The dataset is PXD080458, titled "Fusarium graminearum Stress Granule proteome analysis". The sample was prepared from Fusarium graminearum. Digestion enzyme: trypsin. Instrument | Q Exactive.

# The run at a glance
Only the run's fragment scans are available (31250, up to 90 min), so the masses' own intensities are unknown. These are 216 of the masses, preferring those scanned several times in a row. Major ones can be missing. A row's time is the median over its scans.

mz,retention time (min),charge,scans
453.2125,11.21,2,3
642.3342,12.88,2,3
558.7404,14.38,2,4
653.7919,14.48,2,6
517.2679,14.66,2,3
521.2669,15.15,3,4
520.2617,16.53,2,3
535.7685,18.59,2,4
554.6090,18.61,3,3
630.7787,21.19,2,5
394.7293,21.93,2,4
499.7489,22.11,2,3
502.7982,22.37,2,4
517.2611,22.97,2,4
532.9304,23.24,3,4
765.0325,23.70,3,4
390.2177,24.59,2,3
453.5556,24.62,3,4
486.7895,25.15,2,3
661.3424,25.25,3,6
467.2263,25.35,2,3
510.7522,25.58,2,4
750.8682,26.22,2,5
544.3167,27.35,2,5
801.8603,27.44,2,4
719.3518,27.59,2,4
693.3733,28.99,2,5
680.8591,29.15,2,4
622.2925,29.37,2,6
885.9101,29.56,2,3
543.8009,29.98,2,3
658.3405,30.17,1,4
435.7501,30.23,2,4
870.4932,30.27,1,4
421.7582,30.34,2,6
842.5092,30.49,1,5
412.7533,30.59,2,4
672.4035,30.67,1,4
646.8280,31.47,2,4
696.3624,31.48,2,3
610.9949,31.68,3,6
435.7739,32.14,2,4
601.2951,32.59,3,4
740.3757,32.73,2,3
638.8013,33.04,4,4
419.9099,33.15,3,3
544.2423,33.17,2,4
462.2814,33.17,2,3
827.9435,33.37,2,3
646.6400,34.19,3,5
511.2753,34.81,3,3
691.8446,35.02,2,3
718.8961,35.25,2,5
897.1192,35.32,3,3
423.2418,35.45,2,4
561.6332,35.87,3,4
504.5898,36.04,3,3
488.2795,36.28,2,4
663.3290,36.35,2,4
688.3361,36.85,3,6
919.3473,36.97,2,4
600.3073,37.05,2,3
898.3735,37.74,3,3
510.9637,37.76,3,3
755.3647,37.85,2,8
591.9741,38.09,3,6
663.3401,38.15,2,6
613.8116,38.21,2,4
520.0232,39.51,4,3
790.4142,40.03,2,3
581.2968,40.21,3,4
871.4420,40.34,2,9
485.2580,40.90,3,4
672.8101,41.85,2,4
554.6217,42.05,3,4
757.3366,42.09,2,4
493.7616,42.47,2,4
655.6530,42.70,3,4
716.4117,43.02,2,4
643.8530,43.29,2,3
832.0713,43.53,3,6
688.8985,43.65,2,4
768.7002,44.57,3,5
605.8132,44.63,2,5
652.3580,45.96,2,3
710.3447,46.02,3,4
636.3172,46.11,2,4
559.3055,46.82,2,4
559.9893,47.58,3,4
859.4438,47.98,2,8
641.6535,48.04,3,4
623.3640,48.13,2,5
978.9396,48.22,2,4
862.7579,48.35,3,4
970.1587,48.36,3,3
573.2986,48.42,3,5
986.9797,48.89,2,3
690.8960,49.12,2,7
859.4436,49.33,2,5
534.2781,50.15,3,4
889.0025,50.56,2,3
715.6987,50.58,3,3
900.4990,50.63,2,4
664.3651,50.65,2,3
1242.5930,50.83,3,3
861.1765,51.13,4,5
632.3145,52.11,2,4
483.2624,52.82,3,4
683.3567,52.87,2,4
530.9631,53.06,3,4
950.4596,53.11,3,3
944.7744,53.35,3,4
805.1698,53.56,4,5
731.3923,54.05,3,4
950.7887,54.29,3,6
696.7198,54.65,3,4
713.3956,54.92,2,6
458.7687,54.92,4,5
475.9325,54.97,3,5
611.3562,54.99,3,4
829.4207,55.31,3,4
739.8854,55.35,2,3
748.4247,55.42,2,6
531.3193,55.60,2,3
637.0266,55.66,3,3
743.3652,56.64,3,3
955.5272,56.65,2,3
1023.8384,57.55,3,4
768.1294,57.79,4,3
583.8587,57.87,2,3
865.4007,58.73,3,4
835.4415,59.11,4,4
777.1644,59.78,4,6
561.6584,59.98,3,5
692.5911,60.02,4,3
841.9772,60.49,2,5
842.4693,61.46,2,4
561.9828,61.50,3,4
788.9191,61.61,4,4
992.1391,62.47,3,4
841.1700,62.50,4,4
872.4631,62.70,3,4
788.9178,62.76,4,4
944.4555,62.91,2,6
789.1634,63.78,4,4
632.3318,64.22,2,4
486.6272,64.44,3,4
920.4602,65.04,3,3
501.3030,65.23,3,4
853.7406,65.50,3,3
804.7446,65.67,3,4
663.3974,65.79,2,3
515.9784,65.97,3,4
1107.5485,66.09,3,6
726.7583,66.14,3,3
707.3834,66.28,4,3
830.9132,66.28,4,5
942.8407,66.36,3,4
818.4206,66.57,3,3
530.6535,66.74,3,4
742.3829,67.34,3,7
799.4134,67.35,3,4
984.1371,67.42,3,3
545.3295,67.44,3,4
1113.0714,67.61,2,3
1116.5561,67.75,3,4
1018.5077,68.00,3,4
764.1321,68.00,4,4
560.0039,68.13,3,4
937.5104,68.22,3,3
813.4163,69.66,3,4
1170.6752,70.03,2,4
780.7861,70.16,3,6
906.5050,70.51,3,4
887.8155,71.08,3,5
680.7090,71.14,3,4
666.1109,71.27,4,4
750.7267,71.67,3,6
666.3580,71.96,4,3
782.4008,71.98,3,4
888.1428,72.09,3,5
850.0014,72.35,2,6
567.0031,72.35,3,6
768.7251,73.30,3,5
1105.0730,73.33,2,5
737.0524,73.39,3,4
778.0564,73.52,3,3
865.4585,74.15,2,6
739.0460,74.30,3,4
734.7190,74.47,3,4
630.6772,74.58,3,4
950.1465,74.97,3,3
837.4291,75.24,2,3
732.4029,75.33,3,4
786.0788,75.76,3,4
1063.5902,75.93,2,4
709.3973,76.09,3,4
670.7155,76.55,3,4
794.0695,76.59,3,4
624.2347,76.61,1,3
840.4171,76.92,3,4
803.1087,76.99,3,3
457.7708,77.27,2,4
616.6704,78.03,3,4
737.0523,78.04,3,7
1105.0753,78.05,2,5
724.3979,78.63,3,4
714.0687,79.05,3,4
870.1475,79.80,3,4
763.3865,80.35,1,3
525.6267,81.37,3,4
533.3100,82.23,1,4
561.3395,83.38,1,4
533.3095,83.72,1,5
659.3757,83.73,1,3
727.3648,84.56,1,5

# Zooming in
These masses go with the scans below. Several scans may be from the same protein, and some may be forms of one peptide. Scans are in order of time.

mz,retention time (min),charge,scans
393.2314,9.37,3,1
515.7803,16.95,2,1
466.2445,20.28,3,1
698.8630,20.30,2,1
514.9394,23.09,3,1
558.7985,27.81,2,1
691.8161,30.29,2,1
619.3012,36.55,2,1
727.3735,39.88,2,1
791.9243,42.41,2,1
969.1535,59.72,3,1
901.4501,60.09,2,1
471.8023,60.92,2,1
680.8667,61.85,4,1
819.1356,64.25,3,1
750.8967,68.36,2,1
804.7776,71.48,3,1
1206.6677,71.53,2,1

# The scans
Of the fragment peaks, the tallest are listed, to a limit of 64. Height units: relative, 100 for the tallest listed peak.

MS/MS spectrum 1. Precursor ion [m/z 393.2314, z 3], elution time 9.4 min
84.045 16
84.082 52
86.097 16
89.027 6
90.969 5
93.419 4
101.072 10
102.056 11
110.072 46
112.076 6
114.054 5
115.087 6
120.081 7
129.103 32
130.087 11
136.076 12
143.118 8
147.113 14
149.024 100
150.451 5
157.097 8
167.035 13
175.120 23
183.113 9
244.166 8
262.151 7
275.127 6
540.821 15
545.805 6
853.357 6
Top hit: no peptide assigned

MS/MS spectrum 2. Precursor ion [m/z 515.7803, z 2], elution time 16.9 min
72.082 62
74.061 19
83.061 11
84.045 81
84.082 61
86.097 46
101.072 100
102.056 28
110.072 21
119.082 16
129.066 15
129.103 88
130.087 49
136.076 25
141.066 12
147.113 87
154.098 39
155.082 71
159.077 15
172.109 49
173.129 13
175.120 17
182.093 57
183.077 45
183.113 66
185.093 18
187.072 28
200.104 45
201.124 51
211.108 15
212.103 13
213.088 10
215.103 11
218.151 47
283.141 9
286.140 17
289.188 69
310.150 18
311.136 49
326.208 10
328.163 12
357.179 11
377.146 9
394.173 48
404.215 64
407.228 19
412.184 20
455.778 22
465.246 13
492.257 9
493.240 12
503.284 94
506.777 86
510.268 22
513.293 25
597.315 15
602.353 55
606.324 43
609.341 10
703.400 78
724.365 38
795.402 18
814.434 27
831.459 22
Top hit: QAQTVVDAAK, probability 0.99
Annotated peaks:
mz,ion
72.082,V immonium
74.061,T immonium
84.045,Q-17 immonium
84.082,K-17 immonium
101.072,a1
129.103,y1-18
130.087,y1-17
147.113,y1
159.077,int. DA-28
172.109,a2
182.093,b2-18
183.077,b2-17
187.072,int. DA
200.104,b2
201.124,y2-17
215.103,int. VD
218.151,y2
286.140,int. VDA
289.188,y3
310.150,b3-18
311.136,b3-17
328.163,b3
357.179,int. VDAA
404.215,y4
407.228,y8-18(2+)
412.184,b4-17
503.284,y5
506.777,prec-18(2+)
510.268,b5-18
602.353,y6
609.341,b6-18
703.400,y7
724.365,b7-18
795.402,b8-18
814.434,y8-17
831.459,y8

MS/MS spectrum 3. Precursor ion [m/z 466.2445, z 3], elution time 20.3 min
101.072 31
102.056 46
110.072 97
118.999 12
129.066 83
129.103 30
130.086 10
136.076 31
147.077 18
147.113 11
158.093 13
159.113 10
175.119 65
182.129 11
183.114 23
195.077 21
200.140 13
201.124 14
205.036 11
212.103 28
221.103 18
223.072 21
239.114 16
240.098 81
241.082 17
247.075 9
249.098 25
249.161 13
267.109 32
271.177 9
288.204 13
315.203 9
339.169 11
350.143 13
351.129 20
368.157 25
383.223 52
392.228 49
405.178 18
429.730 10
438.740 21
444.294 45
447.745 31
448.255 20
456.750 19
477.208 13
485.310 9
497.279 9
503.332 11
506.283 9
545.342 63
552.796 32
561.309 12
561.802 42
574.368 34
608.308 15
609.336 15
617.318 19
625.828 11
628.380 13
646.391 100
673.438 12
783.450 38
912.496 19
Top hit: EQQVEHTTGVLR, probability 0.99
Annotated peaks:
mz,ion
101.072,Q immonium
102.056,a1
110.072,H immonium
158.093,y1-17
175.119,y1
221.103,int. HT-18
239.114,int. HT
240.098,b2-18
241.082,b2-17
249.098,int. EH-18
267.109,int. EH
271.177,y2-17
288.204,y2
368.157,b3-18
383.223,y7-18(2+)
392.228,y7(2+)
444.294,y4
447.745,y8-18(2+)
456.750,y8(2+)
497.279,y9-18(2+)
506.283,y9(2+)
545.342,y5
561.309,y10-18(2+)
561.802,y10-17(2+)
625.828,y11-17(2+)
628.380,y6-18
646.391,y6
783.450,y7
912.496,y8

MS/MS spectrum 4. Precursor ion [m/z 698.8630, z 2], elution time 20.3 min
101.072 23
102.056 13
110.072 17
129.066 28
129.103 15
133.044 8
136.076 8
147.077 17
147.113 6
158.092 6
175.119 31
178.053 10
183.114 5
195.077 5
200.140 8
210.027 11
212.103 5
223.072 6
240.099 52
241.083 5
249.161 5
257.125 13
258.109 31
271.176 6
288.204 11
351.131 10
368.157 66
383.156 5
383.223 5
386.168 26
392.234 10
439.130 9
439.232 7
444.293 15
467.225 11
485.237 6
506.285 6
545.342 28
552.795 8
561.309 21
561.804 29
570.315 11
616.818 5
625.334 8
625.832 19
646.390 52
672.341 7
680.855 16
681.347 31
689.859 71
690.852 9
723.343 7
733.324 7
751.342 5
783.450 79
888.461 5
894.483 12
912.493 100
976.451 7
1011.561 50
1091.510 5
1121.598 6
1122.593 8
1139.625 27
The same neutral mass as scan 3, in a different charge state and at about the same time. Recurring here: that scan's y1, y2, y4, y5, y6, y7, y8 and y9(2+).
Top hit: EQQVEHTTGVLR, probability 0.99
Annotated peaks:
mz,ion
101.072,Q immonium
102.056,a1
110.072,H immonium
158.092,y1-17
175.119,y1
240.099,b2-18
241.083,b2-17
257.125,int. QQ
258.109,b2
271.176,y2-17
288.204,y2
368.157,b3-18
383.223,y7-18(2+)
386.168,b3
444.293,y4
467.225,b4-18
485.237,b4
506.285,y9(2+)
545.342,y5
561.309,y10-18(2+)
561.804,y10-17(2+)
570.315,y10(2+)
625.334,y11-18(2+)
625.832,y11-17(2+)
646.390,y6
689.859,prec-18(2+)
723.343,a6
733.324,b6-18
751.342,b6
783.450,y7
894.483,y8-18
912.493,y8
1011.561,y9
1091.510,b10-18
1122.593,y10-17
1139.625,y10

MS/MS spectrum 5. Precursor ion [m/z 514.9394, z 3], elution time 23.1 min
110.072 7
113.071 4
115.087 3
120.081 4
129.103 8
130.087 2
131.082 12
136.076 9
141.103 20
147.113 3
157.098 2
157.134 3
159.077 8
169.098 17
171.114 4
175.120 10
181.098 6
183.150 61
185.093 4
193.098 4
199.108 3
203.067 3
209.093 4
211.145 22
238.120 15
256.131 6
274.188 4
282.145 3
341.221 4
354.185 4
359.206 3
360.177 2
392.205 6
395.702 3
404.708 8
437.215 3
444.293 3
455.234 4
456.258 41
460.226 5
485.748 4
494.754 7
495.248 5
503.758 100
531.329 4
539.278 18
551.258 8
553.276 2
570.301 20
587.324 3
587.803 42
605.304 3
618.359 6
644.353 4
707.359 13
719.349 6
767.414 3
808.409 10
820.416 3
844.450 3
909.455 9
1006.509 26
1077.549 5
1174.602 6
Top hit: ASPLPAPTTHNPPSR, probability 0.99
Annotated peaks:
mz,ion
110.072,H immonium
131.082,a2
141.103,int. PA-28
157.098,int. SP-28
159.077,b2
169.098,int. PA
171.114,int. PT-28
175.120,y1
181.098,int. PT-18
183.150,int. PL-28
185.093,int. SP
199.108,int. PT
211.145,int. PL
238.120,b3-18
256.131,b3
282.145,int. PPS
354.185,y6(2+)
359.206,y3
395.702,y7-18(2+)
404.708,y7(2+)
437.215,int. PTTH
455.234,y8(2+)
456.258,y4
494.754,y9-18(2+)
495.248,y9-17(2+)
503.758,y9(2+)
539.278,y10(2+)
551.258,int. PTTHN
553.276,y5-17
570.301,y5
587.803,y11(2+)
605.304,int. PAPTTH
644.353,y12(2+)
707.359,y6
808.409,y7
909.455,y8
1006.509,y9
1077.549,y10
1174.602,y11

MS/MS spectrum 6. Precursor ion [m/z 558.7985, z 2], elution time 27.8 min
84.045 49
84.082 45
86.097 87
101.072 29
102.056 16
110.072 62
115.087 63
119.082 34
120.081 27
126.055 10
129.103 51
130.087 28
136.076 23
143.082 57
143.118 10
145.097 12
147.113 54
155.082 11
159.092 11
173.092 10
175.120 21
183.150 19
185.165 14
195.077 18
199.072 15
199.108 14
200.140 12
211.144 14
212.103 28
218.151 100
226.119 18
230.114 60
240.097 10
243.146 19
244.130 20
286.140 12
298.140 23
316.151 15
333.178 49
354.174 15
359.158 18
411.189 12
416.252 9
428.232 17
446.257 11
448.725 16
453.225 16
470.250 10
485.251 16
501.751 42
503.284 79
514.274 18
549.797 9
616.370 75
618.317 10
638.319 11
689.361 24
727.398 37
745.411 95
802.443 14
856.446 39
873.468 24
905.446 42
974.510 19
Top hit: AATQELGLDAK, probability 0.99
Annotated peaks:
mz,ion
84.045,E-18 immonium
84.082,K-17 immonium
86.097,L/I immonium
101.072,Q immonium
102.056,E immonium
115.087,a2
129.103,y1-18
130.087,y1-17
143.082,b2
145.097,int. AT-28
147.113,y1
155.082,int. AT-18
173.092,int. AT
200.140,y2-18
212.103,int. TQ-18
218.151,y2
226.119,b3-18
230.114,int. TQ
244.130,b3
286.140,int. GLD
316.151,y3-17
333.178,y3
359.158,int. TQE
428.232,y8-18(2+)
503.284,y5
514.274,y10-18(2+)
549.797,prec-18(2+)
616.370,y6
727.398,y7-18
745.411,y7
856.446,y8-17
873.468,y8
974.510,y9

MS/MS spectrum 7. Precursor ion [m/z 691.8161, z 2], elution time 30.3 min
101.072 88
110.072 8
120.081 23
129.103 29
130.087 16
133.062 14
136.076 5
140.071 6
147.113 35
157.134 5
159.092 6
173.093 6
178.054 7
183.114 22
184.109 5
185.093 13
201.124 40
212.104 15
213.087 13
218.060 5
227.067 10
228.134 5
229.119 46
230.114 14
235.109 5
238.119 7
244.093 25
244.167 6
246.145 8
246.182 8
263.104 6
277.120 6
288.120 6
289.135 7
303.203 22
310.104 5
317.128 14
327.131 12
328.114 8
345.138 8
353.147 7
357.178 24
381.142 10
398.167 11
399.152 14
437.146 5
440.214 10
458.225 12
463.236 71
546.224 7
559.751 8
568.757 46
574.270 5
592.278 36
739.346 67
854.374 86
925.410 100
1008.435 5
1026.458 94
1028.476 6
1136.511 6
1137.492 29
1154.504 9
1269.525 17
Top hit: LDQTADFEC[+57.0215]GVK, probability 0.99
Annotated peaks:
mz,ion
101.072,Q immonium
120.081,F immonium
129.103,y1-18
130.087,y1-17
147.113,y1
173.093,int. TA
201.124,a2
212.104,int. QT-18
218.060,int. C[+57.0215]G
229.119,b2
230.114,int. QT
235.109,int. DF-28
244.093,int. DQ
246.182,y2
263.104,int. DF
277.120,int. FE
288.120,int. TAD
303.203,y3
317.128,int. C[+57.0215]GV
327.131,int. DQT-18
345.138,int. DQT
357.178,b3
440.214,b4-18
458.225,b4
463.236,y4
568.757,y10-18(2+)
574.270,y5-18
592.278,y5
739.346,y6
854.374,y7
925.410,y8
1026.458,y9
1136.511,y10-18
1137.492,y10-17

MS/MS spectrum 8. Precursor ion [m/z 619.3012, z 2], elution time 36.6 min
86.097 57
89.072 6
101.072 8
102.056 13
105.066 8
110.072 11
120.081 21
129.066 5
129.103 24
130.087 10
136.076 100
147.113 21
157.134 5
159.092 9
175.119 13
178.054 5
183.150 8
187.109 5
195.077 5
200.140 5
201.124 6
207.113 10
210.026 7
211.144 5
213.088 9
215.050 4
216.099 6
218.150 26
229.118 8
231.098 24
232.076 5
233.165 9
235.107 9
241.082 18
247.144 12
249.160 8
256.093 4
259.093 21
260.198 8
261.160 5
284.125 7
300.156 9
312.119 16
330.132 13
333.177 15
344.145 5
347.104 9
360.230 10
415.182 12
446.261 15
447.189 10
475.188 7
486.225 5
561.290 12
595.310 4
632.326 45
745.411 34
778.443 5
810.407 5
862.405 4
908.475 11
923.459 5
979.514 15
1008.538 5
Top hit: EEAYIADLDAK, probability 0.99
Annotated peaks:
mz,ion
86.097,L/I immonium
102.056,a1
129.103,y1-18
130.087,y1-17
136.076,Y immonium
147.113,y1
200.140,y2-18
201.124,y2-17
207.113,int. AY-28
218.150,y2
229.118,int. DL
231.098,a2
235.107,int. AY
241.082,b2-18
259.093,b2
300.156,int. IAD
312.119,b3-18
330.132,b3
333.177,y3
344.145,int. DLD
415.182,int. ADLD
446.261,y4
475.188,b4-18
561.290,y5
632.326,y6
745.411,y7
908.475,y8
979.514,y9

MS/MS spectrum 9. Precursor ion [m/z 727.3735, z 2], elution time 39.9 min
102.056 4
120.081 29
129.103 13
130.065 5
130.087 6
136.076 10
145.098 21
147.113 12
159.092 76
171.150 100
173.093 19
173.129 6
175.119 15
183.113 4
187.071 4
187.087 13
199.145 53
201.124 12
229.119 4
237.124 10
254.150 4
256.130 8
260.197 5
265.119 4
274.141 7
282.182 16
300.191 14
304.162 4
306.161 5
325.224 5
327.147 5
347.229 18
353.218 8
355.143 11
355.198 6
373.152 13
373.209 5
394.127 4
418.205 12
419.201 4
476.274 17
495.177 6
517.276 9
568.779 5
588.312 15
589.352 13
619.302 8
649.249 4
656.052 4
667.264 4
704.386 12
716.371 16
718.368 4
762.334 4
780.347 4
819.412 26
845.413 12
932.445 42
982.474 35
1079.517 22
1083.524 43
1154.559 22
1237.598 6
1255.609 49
Top hit: VVTATYDDIESLK, probability 0.99
Annotated peaks:
mz,ion
102.056,E immonium
129.103,y1-18
130.087,y1-17
136.076,Y immonium
145.098,int. TA-28
147.113,y1
171.150,a2
173.093,int. TA
173.129,int. VT-28
183.113,int. VT-18
199.145,b2
201.124,int. VT
229.119,int. DI
237.124,int. TY-28
256.130,int. TAT-18
260.197,y2
265.119,int. TY
274.141,int. TAT
282.182,b3-18
300.191,b3
347.229,y3
353.218,b4-18
373.209,int. VTAT
394.127,int. YDD
476.274,y4
495.177,int. TYDD
568.779,y10-18(2+)
589.352,y5
619.302,y11-18(2+)
704.386,y6
718.368,prec-18(2+)
819.412,y7
982.474,y8
1083.524,y9
1154.559,y10
1237.598,y11-18
1255.609,y11

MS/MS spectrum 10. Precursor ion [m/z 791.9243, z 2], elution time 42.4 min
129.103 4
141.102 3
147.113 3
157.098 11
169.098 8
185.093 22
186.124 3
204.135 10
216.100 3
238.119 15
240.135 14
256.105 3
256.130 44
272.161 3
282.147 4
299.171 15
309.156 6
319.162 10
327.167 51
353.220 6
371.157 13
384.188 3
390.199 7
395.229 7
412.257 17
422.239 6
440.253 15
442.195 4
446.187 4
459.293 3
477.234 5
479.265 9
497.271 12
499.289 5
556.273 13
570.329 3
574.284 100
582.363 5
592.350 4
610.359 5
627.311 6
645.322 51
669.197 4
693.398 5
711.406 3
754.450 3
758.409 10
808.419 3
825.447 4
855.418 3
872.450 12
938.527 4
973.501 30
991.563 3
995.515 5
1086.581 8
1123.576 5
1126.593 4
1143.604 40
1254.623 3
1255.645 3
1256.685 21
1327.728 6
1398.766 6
Top hit: SPAALGLTNIAPSADGK, probability 0.99
Annotated peaks:
mz,ion
129.103,y1-18
141.102,int. PA-28
147.113,y1
157.098,a2
169.098,int. PA
185.093,b2
186.124,y2-18
204.135,y2
216.100,int. TN
238.119,b3-18
240.135,int. PAA
256.130,b3
272.161,int. GLT
299.171,a4
309.156,b4-18
319.162,y3
327.167,b4
353.220,int. PAAL
371.157,int. PSAD
390.199,y4
412.257,a5
422.239,b5-18
440.253,b5
477.234,y5
479.265,b6-18
497.271,b6
556.273,y6-18
574.284,y6
582.363,a7
592.350,b7-18
610.359,b7
627.311,y7-18
645.322,y7
693.398,b8-18
711.406,b8
758.409,y8
808.419,b9-17
825.447,b9
855.418,y9-17
872.450,y9
938.527,b10
973.501,y10
991.563,b11-18
1086.581,y11
1143.604,y12
1256.685,y13
1327.728,y14
1398.766,y15

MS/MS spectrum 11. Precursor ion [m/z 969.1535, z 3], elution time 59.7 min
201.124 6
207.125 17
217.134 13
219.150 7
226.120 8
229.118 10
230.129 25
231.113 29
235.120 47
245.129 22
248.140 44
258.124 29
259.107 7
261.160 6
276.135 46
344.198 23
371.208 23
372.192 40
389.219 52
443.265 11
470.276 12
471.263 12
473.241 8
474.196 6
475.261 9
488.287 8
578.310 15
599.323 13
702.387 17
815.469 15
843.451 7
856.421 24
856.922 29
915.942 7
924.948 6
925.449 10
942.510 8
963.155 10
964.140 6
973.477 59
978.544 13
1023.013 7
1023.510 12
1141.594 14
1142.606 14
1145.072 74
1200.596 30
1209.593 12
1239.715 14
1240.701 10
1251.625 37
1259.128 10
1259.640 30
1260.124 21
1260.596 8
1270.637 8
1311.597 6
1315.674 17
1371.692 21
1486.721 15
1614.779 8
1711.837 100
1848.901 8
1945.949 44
Top hit: QFLVEPFVPHPQDTEYYININSVR, probability 0.99
Annotated peaks:
mz,ion
201.124,int. VE-28
207.125,int. PH-28
217.134,int. PF-28
226.120,int. PQ
229.118,int. VE
235.120,int. PH
245.129,int. PF
248.140,a2
258.124,b2-18
259.107,b2-17
261.160,int. FL
276.135,b2
344.198,y3-17
371.208,b3-18
372.192,b3-17
389.219,b3
470.276,b4-18
471.263,b4-17
473.241,int. VEPF
475.261,y4
488.287,b4
578.310,int. PFVPH
599.323,b5-18
702.387,y6
815.469,y7
843.451,b7-18
856.421,y14(2+)
856.922,y14(2+) 13C
915.942,y15-18(2+)
924.948,y15(2+)
925.449,y15(2+) 13C
942.510,b8-18
963.155,prec-18(3+)
973.477,y16(2+)
978.544,y8
1023.013,y17(2+)
1023.510,y17(2+) 13C
1141.594,y9
1142.606,y9 13C
1145.072,y19(2+)
1200.596,y20-18(2+)
1209.593,y20(2+)
1259.128,y21(2+)
1259.640,y21(2+) 13C
1270.637,y10
1315.674,y22(2+)
1371.692,y11
1486.721,y12
1614.779,y13
1711.837,y14
1848.901,y15
1945.949,y16

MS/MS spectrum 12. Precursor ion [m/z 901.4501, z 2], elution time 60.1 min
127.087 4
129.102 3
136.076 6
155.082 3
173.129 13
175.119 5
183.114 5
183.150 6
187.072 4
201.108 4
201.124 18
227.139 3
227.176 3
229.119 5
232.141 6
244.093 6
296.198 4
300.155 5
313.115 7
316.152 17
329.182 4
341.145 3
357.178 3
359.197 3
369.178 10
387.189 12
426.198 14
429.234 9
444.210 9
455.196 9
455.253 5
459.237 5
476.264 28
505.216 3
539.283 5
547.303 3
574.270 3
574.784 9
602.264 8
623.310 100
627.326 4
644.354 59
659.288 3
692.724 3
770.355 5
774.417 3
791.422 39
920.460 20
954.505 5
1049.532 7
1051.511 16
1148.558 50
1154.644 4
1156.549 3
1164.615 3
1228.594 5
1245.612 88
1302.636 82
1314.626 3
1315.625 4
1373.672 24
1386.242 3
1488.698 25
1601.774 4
Top hit: ISIDAGPPMEFPAPFGR, probability 0.99
Annotated peaks:
mz,ion
127.087,int. GP-28
155.082,int. GP
173.129,a2
175.119,y1
183.114,b2-18
187.072,int. DA
201.124,b2
229.119,int. ID
232.141,y2
244.093,int. DAG
296.198,b3-18
300.155,int. IDA
316.152,int. SID
341.145,int. DAGP
357.178,int. IDAG
387.189,int. SIDA
429.234,b4
455.196,int. PPME
459.237,y4-17
476.264,y4
505.216,int. PMEF
539.283,b6-18
547.303,y5
574.784,y10(2+)
602.264,int. PPMEF
623.310,y11(2+)
627.326,y6-17
644.354,y6
791.422,y7
920.460,y8
1051.511,y9
1148.558,y10
1228.594,y11-17
1245.612,y11
1302.636,y12
1373.672,y13
1488.698,y14
1601.774,y15

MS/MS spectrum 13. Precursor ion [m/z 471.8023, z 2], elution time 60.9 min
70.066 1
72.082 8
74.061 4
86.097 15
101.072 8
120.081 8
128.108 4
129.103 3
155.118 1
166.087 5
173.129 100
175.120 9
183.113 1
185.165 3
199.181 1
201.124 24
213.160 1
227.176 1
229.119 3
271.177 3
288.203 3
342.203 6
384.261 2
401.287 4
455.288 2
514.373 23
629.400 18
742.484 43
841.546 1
Top hit: TVLDLLLR, probability 0.99
Annotated peaks:
mz,ion
72.082,V immonium
74.061,a1
86.097,L/I immonium
173.129,a2
175.120,y1
183.113,b2-18
185.165,int. VL-28
199.181,int. LL-28
201.124,b2
213.160,int. VL
227.176,int. LL
229.119,int. LD
271.177,y2-17
288.203,y2
342.203,int. LDL
384.261,y3-17
401.287,y3
455.288,int. LDLL
514.373,y4
629.400,y5
742.484,y6
841.546,y7

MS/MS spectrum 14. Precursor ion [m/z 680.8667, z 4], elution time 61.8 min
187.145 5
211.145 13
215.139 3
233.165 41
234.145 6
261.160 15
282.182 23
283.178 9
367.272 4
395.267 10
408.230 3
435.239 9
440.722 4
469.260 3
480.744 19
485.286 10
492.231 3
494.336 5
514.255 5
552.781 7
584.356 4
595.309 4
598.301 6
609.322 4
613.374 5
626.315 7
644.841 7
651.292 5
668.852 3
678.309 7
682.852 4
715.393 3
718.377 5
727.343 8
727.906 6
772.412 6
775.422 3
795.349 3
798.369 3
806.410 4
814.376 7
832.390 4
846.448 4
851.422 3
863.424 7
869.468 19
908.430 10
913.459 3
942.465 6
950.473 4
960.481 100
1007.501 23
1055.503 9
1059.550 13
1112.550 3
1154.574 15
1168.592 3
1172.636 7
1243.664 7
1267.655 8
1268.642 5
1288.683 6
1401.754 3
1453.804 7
Top hit: IFGPEMHVSGIVPLALVPGKWEESK, probability 0.99
Annotated peaks:
mz,ion
211.145,int. PL
233.165,a2
234.145,y2
261.160,b2
282.182,int. PLA
283.178,int. PGK
395.267,int. PLAL
469.260,int. PGKW
480.744,y8(2+)
492.231,y4
494.336,int. PLALV
598.301,int. PGKWE
678.309,y5
682.852,b13(2+)
727.343,int. PGKWEE
806.410,y6
863.424,y7
942.465,y8-18
960.481,y8
1055.503,b10
1059.550,y9
1168.592,b11
1172.636,y10
1243.664,y11
1267.655,b12
1453.804,y13

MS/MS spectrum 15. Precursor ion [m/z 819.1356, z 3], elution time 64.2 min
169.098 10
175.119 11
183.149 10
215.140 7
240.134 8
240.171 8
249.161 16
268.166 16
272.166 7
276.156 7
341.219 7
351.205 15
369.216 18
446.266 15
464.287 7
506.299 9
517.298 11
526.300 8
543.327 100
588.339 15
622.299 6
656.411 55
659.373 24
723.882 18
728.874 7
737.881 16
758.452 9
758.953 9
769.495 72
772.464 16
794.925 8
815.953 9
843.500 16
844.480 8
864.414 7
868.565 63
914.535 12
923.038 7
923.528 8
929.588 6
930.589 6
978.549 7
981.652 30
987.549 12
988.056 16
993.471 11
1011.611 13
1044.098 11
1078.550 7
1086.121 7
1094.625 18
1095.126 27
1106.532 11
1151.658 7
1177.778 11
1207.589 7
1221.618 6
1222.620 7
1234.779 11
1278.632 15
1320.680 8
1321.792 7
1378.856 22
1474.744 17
Top hit: GPITIETLDHGSGPVIVILPSLAR, probability 0.99
Annotated peaks:
mz,ion
175.119,y1
215.140,int. IT
240.171,a3
268.166,b3
272.166,y5(2+)
341.219,a4
351.205,b4-18
369.216,b4
446.266,y4
464.287,b5-18
526.300,y5-17
543.327,y5
656.411,y6
728.874,b15-18(2+)
737.881,b15(2+)
758.452,y15(2+)
758.953,y15(2+) 13C
769.495,y7
815.953,y16(2+)
868.565,y8
914.535,y18-17(2+)
923.038,y18(2+)
978.549,y19-18(2+)
981.652,y9
987.549,y19(2+)
988.056,y19(2+) 13C
1044.098,y20(2+)
1086.121,y21-17(2+)
1094.625,y21(2+)
1095.126,y21(2+) 13C
1177.778,y11
1221.618,b12
1222.620,b12 13C
1234.779,y12
1278.632,b13
1378.856,y14
1474.744,b15
Apparently also in the isolation window: LYENFVEALDAHDNGISVYDPAAIAAAGIEK [z=4] - y2 276.156, y5 517.298, y6 588.339, y7 659.373, y9 843.500

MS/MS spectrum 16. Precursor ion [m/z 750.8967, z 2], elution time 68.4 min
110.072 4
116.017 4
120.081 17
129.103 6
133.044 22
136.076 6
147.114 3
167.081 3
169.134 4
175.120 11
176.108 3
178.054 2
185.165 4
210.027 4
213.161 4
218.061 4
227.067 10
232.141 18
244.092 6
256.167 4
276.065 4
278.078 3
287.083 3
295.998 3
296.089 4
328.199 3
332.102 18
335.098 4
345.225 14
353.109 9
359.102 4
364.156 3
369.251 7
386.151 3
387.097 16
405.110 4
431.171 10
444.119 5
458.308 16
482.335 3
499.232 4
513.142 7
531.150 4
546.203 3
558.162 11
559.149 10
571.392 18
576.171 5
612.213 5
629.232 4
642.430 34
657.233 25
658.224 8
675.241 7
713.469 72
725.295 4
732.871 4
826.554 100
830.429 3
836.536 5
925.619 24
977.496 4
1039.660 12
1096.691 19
Top hit: EDC[+57.0215]GNVLAALLLGR, probability 0.99
Annotated peaks:
mz,ion
133.044,C(cam) immonium
175.120,y1
185.165,int. VL-28
213.161,int. VL
218.061,int. C[+57.0215]G
227.067,b2-18
232.141,y2
256.167,int. LAA
276.065,int. DC[+57.0215]
328.199,y3-17
332.102,int. C[+57.0215]GN
345.225,y3
369.251,int. LAAL
387.097,b3-18
405.110,b3
431.171,int. C[+57.0215]GNV
444.119,b4-18
458.308,y4
558.162,b5-18
559.149,b5-17
571.392,y5
576.171,b5
642.430,y6
657.233,b6-18
675.241,b6
713.469,y7
826.554,y8
925.619,y9
1039.660,y10
1096.691,y11

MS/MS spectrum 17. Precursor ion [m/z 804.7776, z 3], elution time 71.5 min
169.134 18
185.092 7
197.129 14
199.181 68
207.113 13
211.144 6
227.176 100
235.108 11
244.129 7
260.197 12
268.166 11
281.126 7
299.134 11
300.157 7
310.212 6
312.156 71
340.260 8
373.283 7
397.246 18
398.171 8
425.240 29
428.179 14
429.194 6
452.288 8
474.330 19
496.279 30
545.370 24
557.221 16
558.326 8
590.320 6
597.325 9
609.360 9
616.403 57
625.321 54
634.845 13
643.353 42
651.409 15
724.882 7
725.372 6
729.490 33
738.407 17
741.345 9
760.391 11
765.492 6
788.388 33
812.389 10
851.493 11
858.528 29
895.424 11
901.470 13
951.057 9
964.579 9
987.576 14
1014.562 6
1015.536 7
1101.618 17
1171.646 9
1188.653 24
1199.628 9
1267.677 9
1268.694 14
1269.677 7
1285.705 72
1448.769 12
Top hit: LLIPVDLAEYPSNEEIAATLLK, probability 0.99
Annotated peaks:
mz,ion
169.134,int. PV-28
185.092,int. PS
197.129,int. PV
199.181,a2
211.144,int. IP
227.176,b2
244.129,int. AAT
260.197,y2
281.126,int. PSN-18
299.134,int. PSN
300.157,int. DLA
310.212,int. IPV
312.156,int. PVD
340.260,b3
373.283,y3
425.240,int. IPVD
428.179,int. PSNE
474.330,y4
496.279,int. PVDLA
545.370,y5
557.221,int. PSNEE
616.403,y6
625.321,int. PVDLAE
634.845,y12-17(2+)
643.353,y12(2+)
651.409,b6
724.882,y13(2+)
729.490,y7
858.528,y8
964.579,b9
987.576,y9
1101.618,y10
1188.653,y11
1285.705,y12
1448.769,y13

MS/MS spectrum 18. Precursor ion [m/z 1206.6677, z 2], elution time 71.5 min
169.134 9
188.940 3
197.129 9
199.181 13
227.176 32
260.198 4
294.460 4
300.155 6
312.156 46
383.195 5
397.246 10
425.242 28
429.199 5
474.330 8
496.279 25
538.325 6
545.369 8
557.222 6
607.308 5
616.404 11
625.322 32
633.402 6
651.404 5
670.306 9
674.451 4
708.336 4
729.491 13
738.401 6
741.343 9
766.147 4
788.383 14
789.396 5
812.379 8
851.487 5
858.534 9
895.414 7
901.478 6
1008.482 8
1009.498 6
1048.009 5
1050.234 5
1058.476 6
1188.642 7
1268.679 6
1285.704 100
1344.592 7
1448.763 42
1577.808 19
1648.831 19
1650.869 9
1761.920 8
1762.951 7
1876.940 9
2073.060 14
Same neutral mass as scan 17, at another charge and at about the same time. Shared peaks include scan 17's y4, y5, y6, y7, y8, y11, y12 and y13.
Top hit: LLIPVDLAEYPSNEEIAATLLK, probability 0.99
Annotated peaks:
mz,ion
169.134,int. PV-28
197.129,int. PV
199.181,a2
227.176,b2
260.198,y2
300.155,int. DLA
312.156,int. PVD
425.242,int. IPVD
429.199,int. DLAE
474.330,y4
496.279,int. PVDLA
545.369,y5
557.222,int. PSNEE
616.404,y6
625.322,int. PVDLAE
633.402,b6-18
651.404,b6
670.306,int. PSNEEI
729.491,y7
789.396,y14(2+)
858.534,y8
1188.642,y11
1268.679,y12-17
1285.704,y12
1448.763,y13
1577.808,y14
1648.831,y15
1761.920,y16
1876.940,y17
2073.060,y19

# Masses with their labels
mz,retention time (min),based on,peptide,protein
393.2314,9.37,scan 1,unknown,-
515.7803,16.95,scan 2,QAQTVVDAAK,NAD(P)-binding domain-containing protein (A0A9N8RAQ5)
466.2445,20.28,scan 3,EQQVEHTTGVLR,ATP citrate synthase (A0A2H3FH63)
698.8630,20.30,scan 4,EQQVEHTTGVLR,ATP citrate synthase (A0A2H3FH63)
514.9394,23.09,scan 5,ASPLPAPTTHNPPSR,ATP citrate synthase (A0A2H3FH63)
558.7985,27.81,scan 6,AATQELGLDAK,ATP citrate synthase (A0A2H3FH63)
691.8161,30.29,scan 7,LDQTADFEC[+57.0215]GVK,ATP citrate synthase (A0A2H3FH63)
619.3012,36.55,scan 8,EEAYIADLDAK,ATP citrate synthase (A0A2H3FH63)
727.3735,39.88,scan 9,VVTATYDDIESLK,NAD(P)-binding domain-containing protein (A0A9N8RAQ5)
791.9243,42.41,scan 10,SPAALGLTNIAPSADGK,ATP citrate synthase (A0A2H3FH63)
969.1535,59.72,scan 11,QFLVEPFVPHPQDTEYYININSVR,ATP citrate synthase (A0A2H3FH63)
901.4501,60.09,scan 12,ISIDAGPPMEFPAPFGR,ATP citrate synthase (A0A2H3FH63)
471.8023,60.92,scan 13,TVLDLLLR,ATP citrate synthase (A0A2H3FH63)
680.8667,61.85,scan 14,IFGPEMHVSGIVPLALVPGKWEESK,ATP citrate synthase (A0A2H3FH63)
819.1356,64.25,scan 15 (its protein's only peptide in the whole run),GPITIETLDHGSGPVIVILPSLAR,Uncharacterized protein (A0A4E9EE90) (rests on one peptide)
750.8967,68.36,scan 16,EDC[+57.0215]GNVLAALLLGR,NAD(P)-binding domain-containing protein (A0A9N8RAQ5)
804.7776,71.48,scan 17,LLIPVDLAEYPSNEEIAATLLK,ATP citrate synthase (A0A2H3FH63)
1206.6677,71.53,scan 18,LLIPVDLAEYPSNEEIAATLLK,ATP citrate synthase (A0A2H3FH63)

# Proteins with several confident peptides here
- Scans 2, 9 and 16: 3 peptides of NAD(P)-binding domain-containing protein (MDCFG202_LOCUS81798, A0A9N8RAQ5, Gibberella zeae). These scans cover residues 56-68, 92-101 and 189-202 of its 1000 residues.
- Scans 3, 4, 5, 6, 7, 8, 10, 11, 12, 13, 14, 17 and 18: 11 peptides of ATP citrate synthase (FUG_LOCUS356001, A0A2H3FH63, Gibberella zeae). These scans cover residues 27-41, 111-146, 171-192, 248-259, 265-298, 303-313, 376-383 and 448-483 of its 489 residues.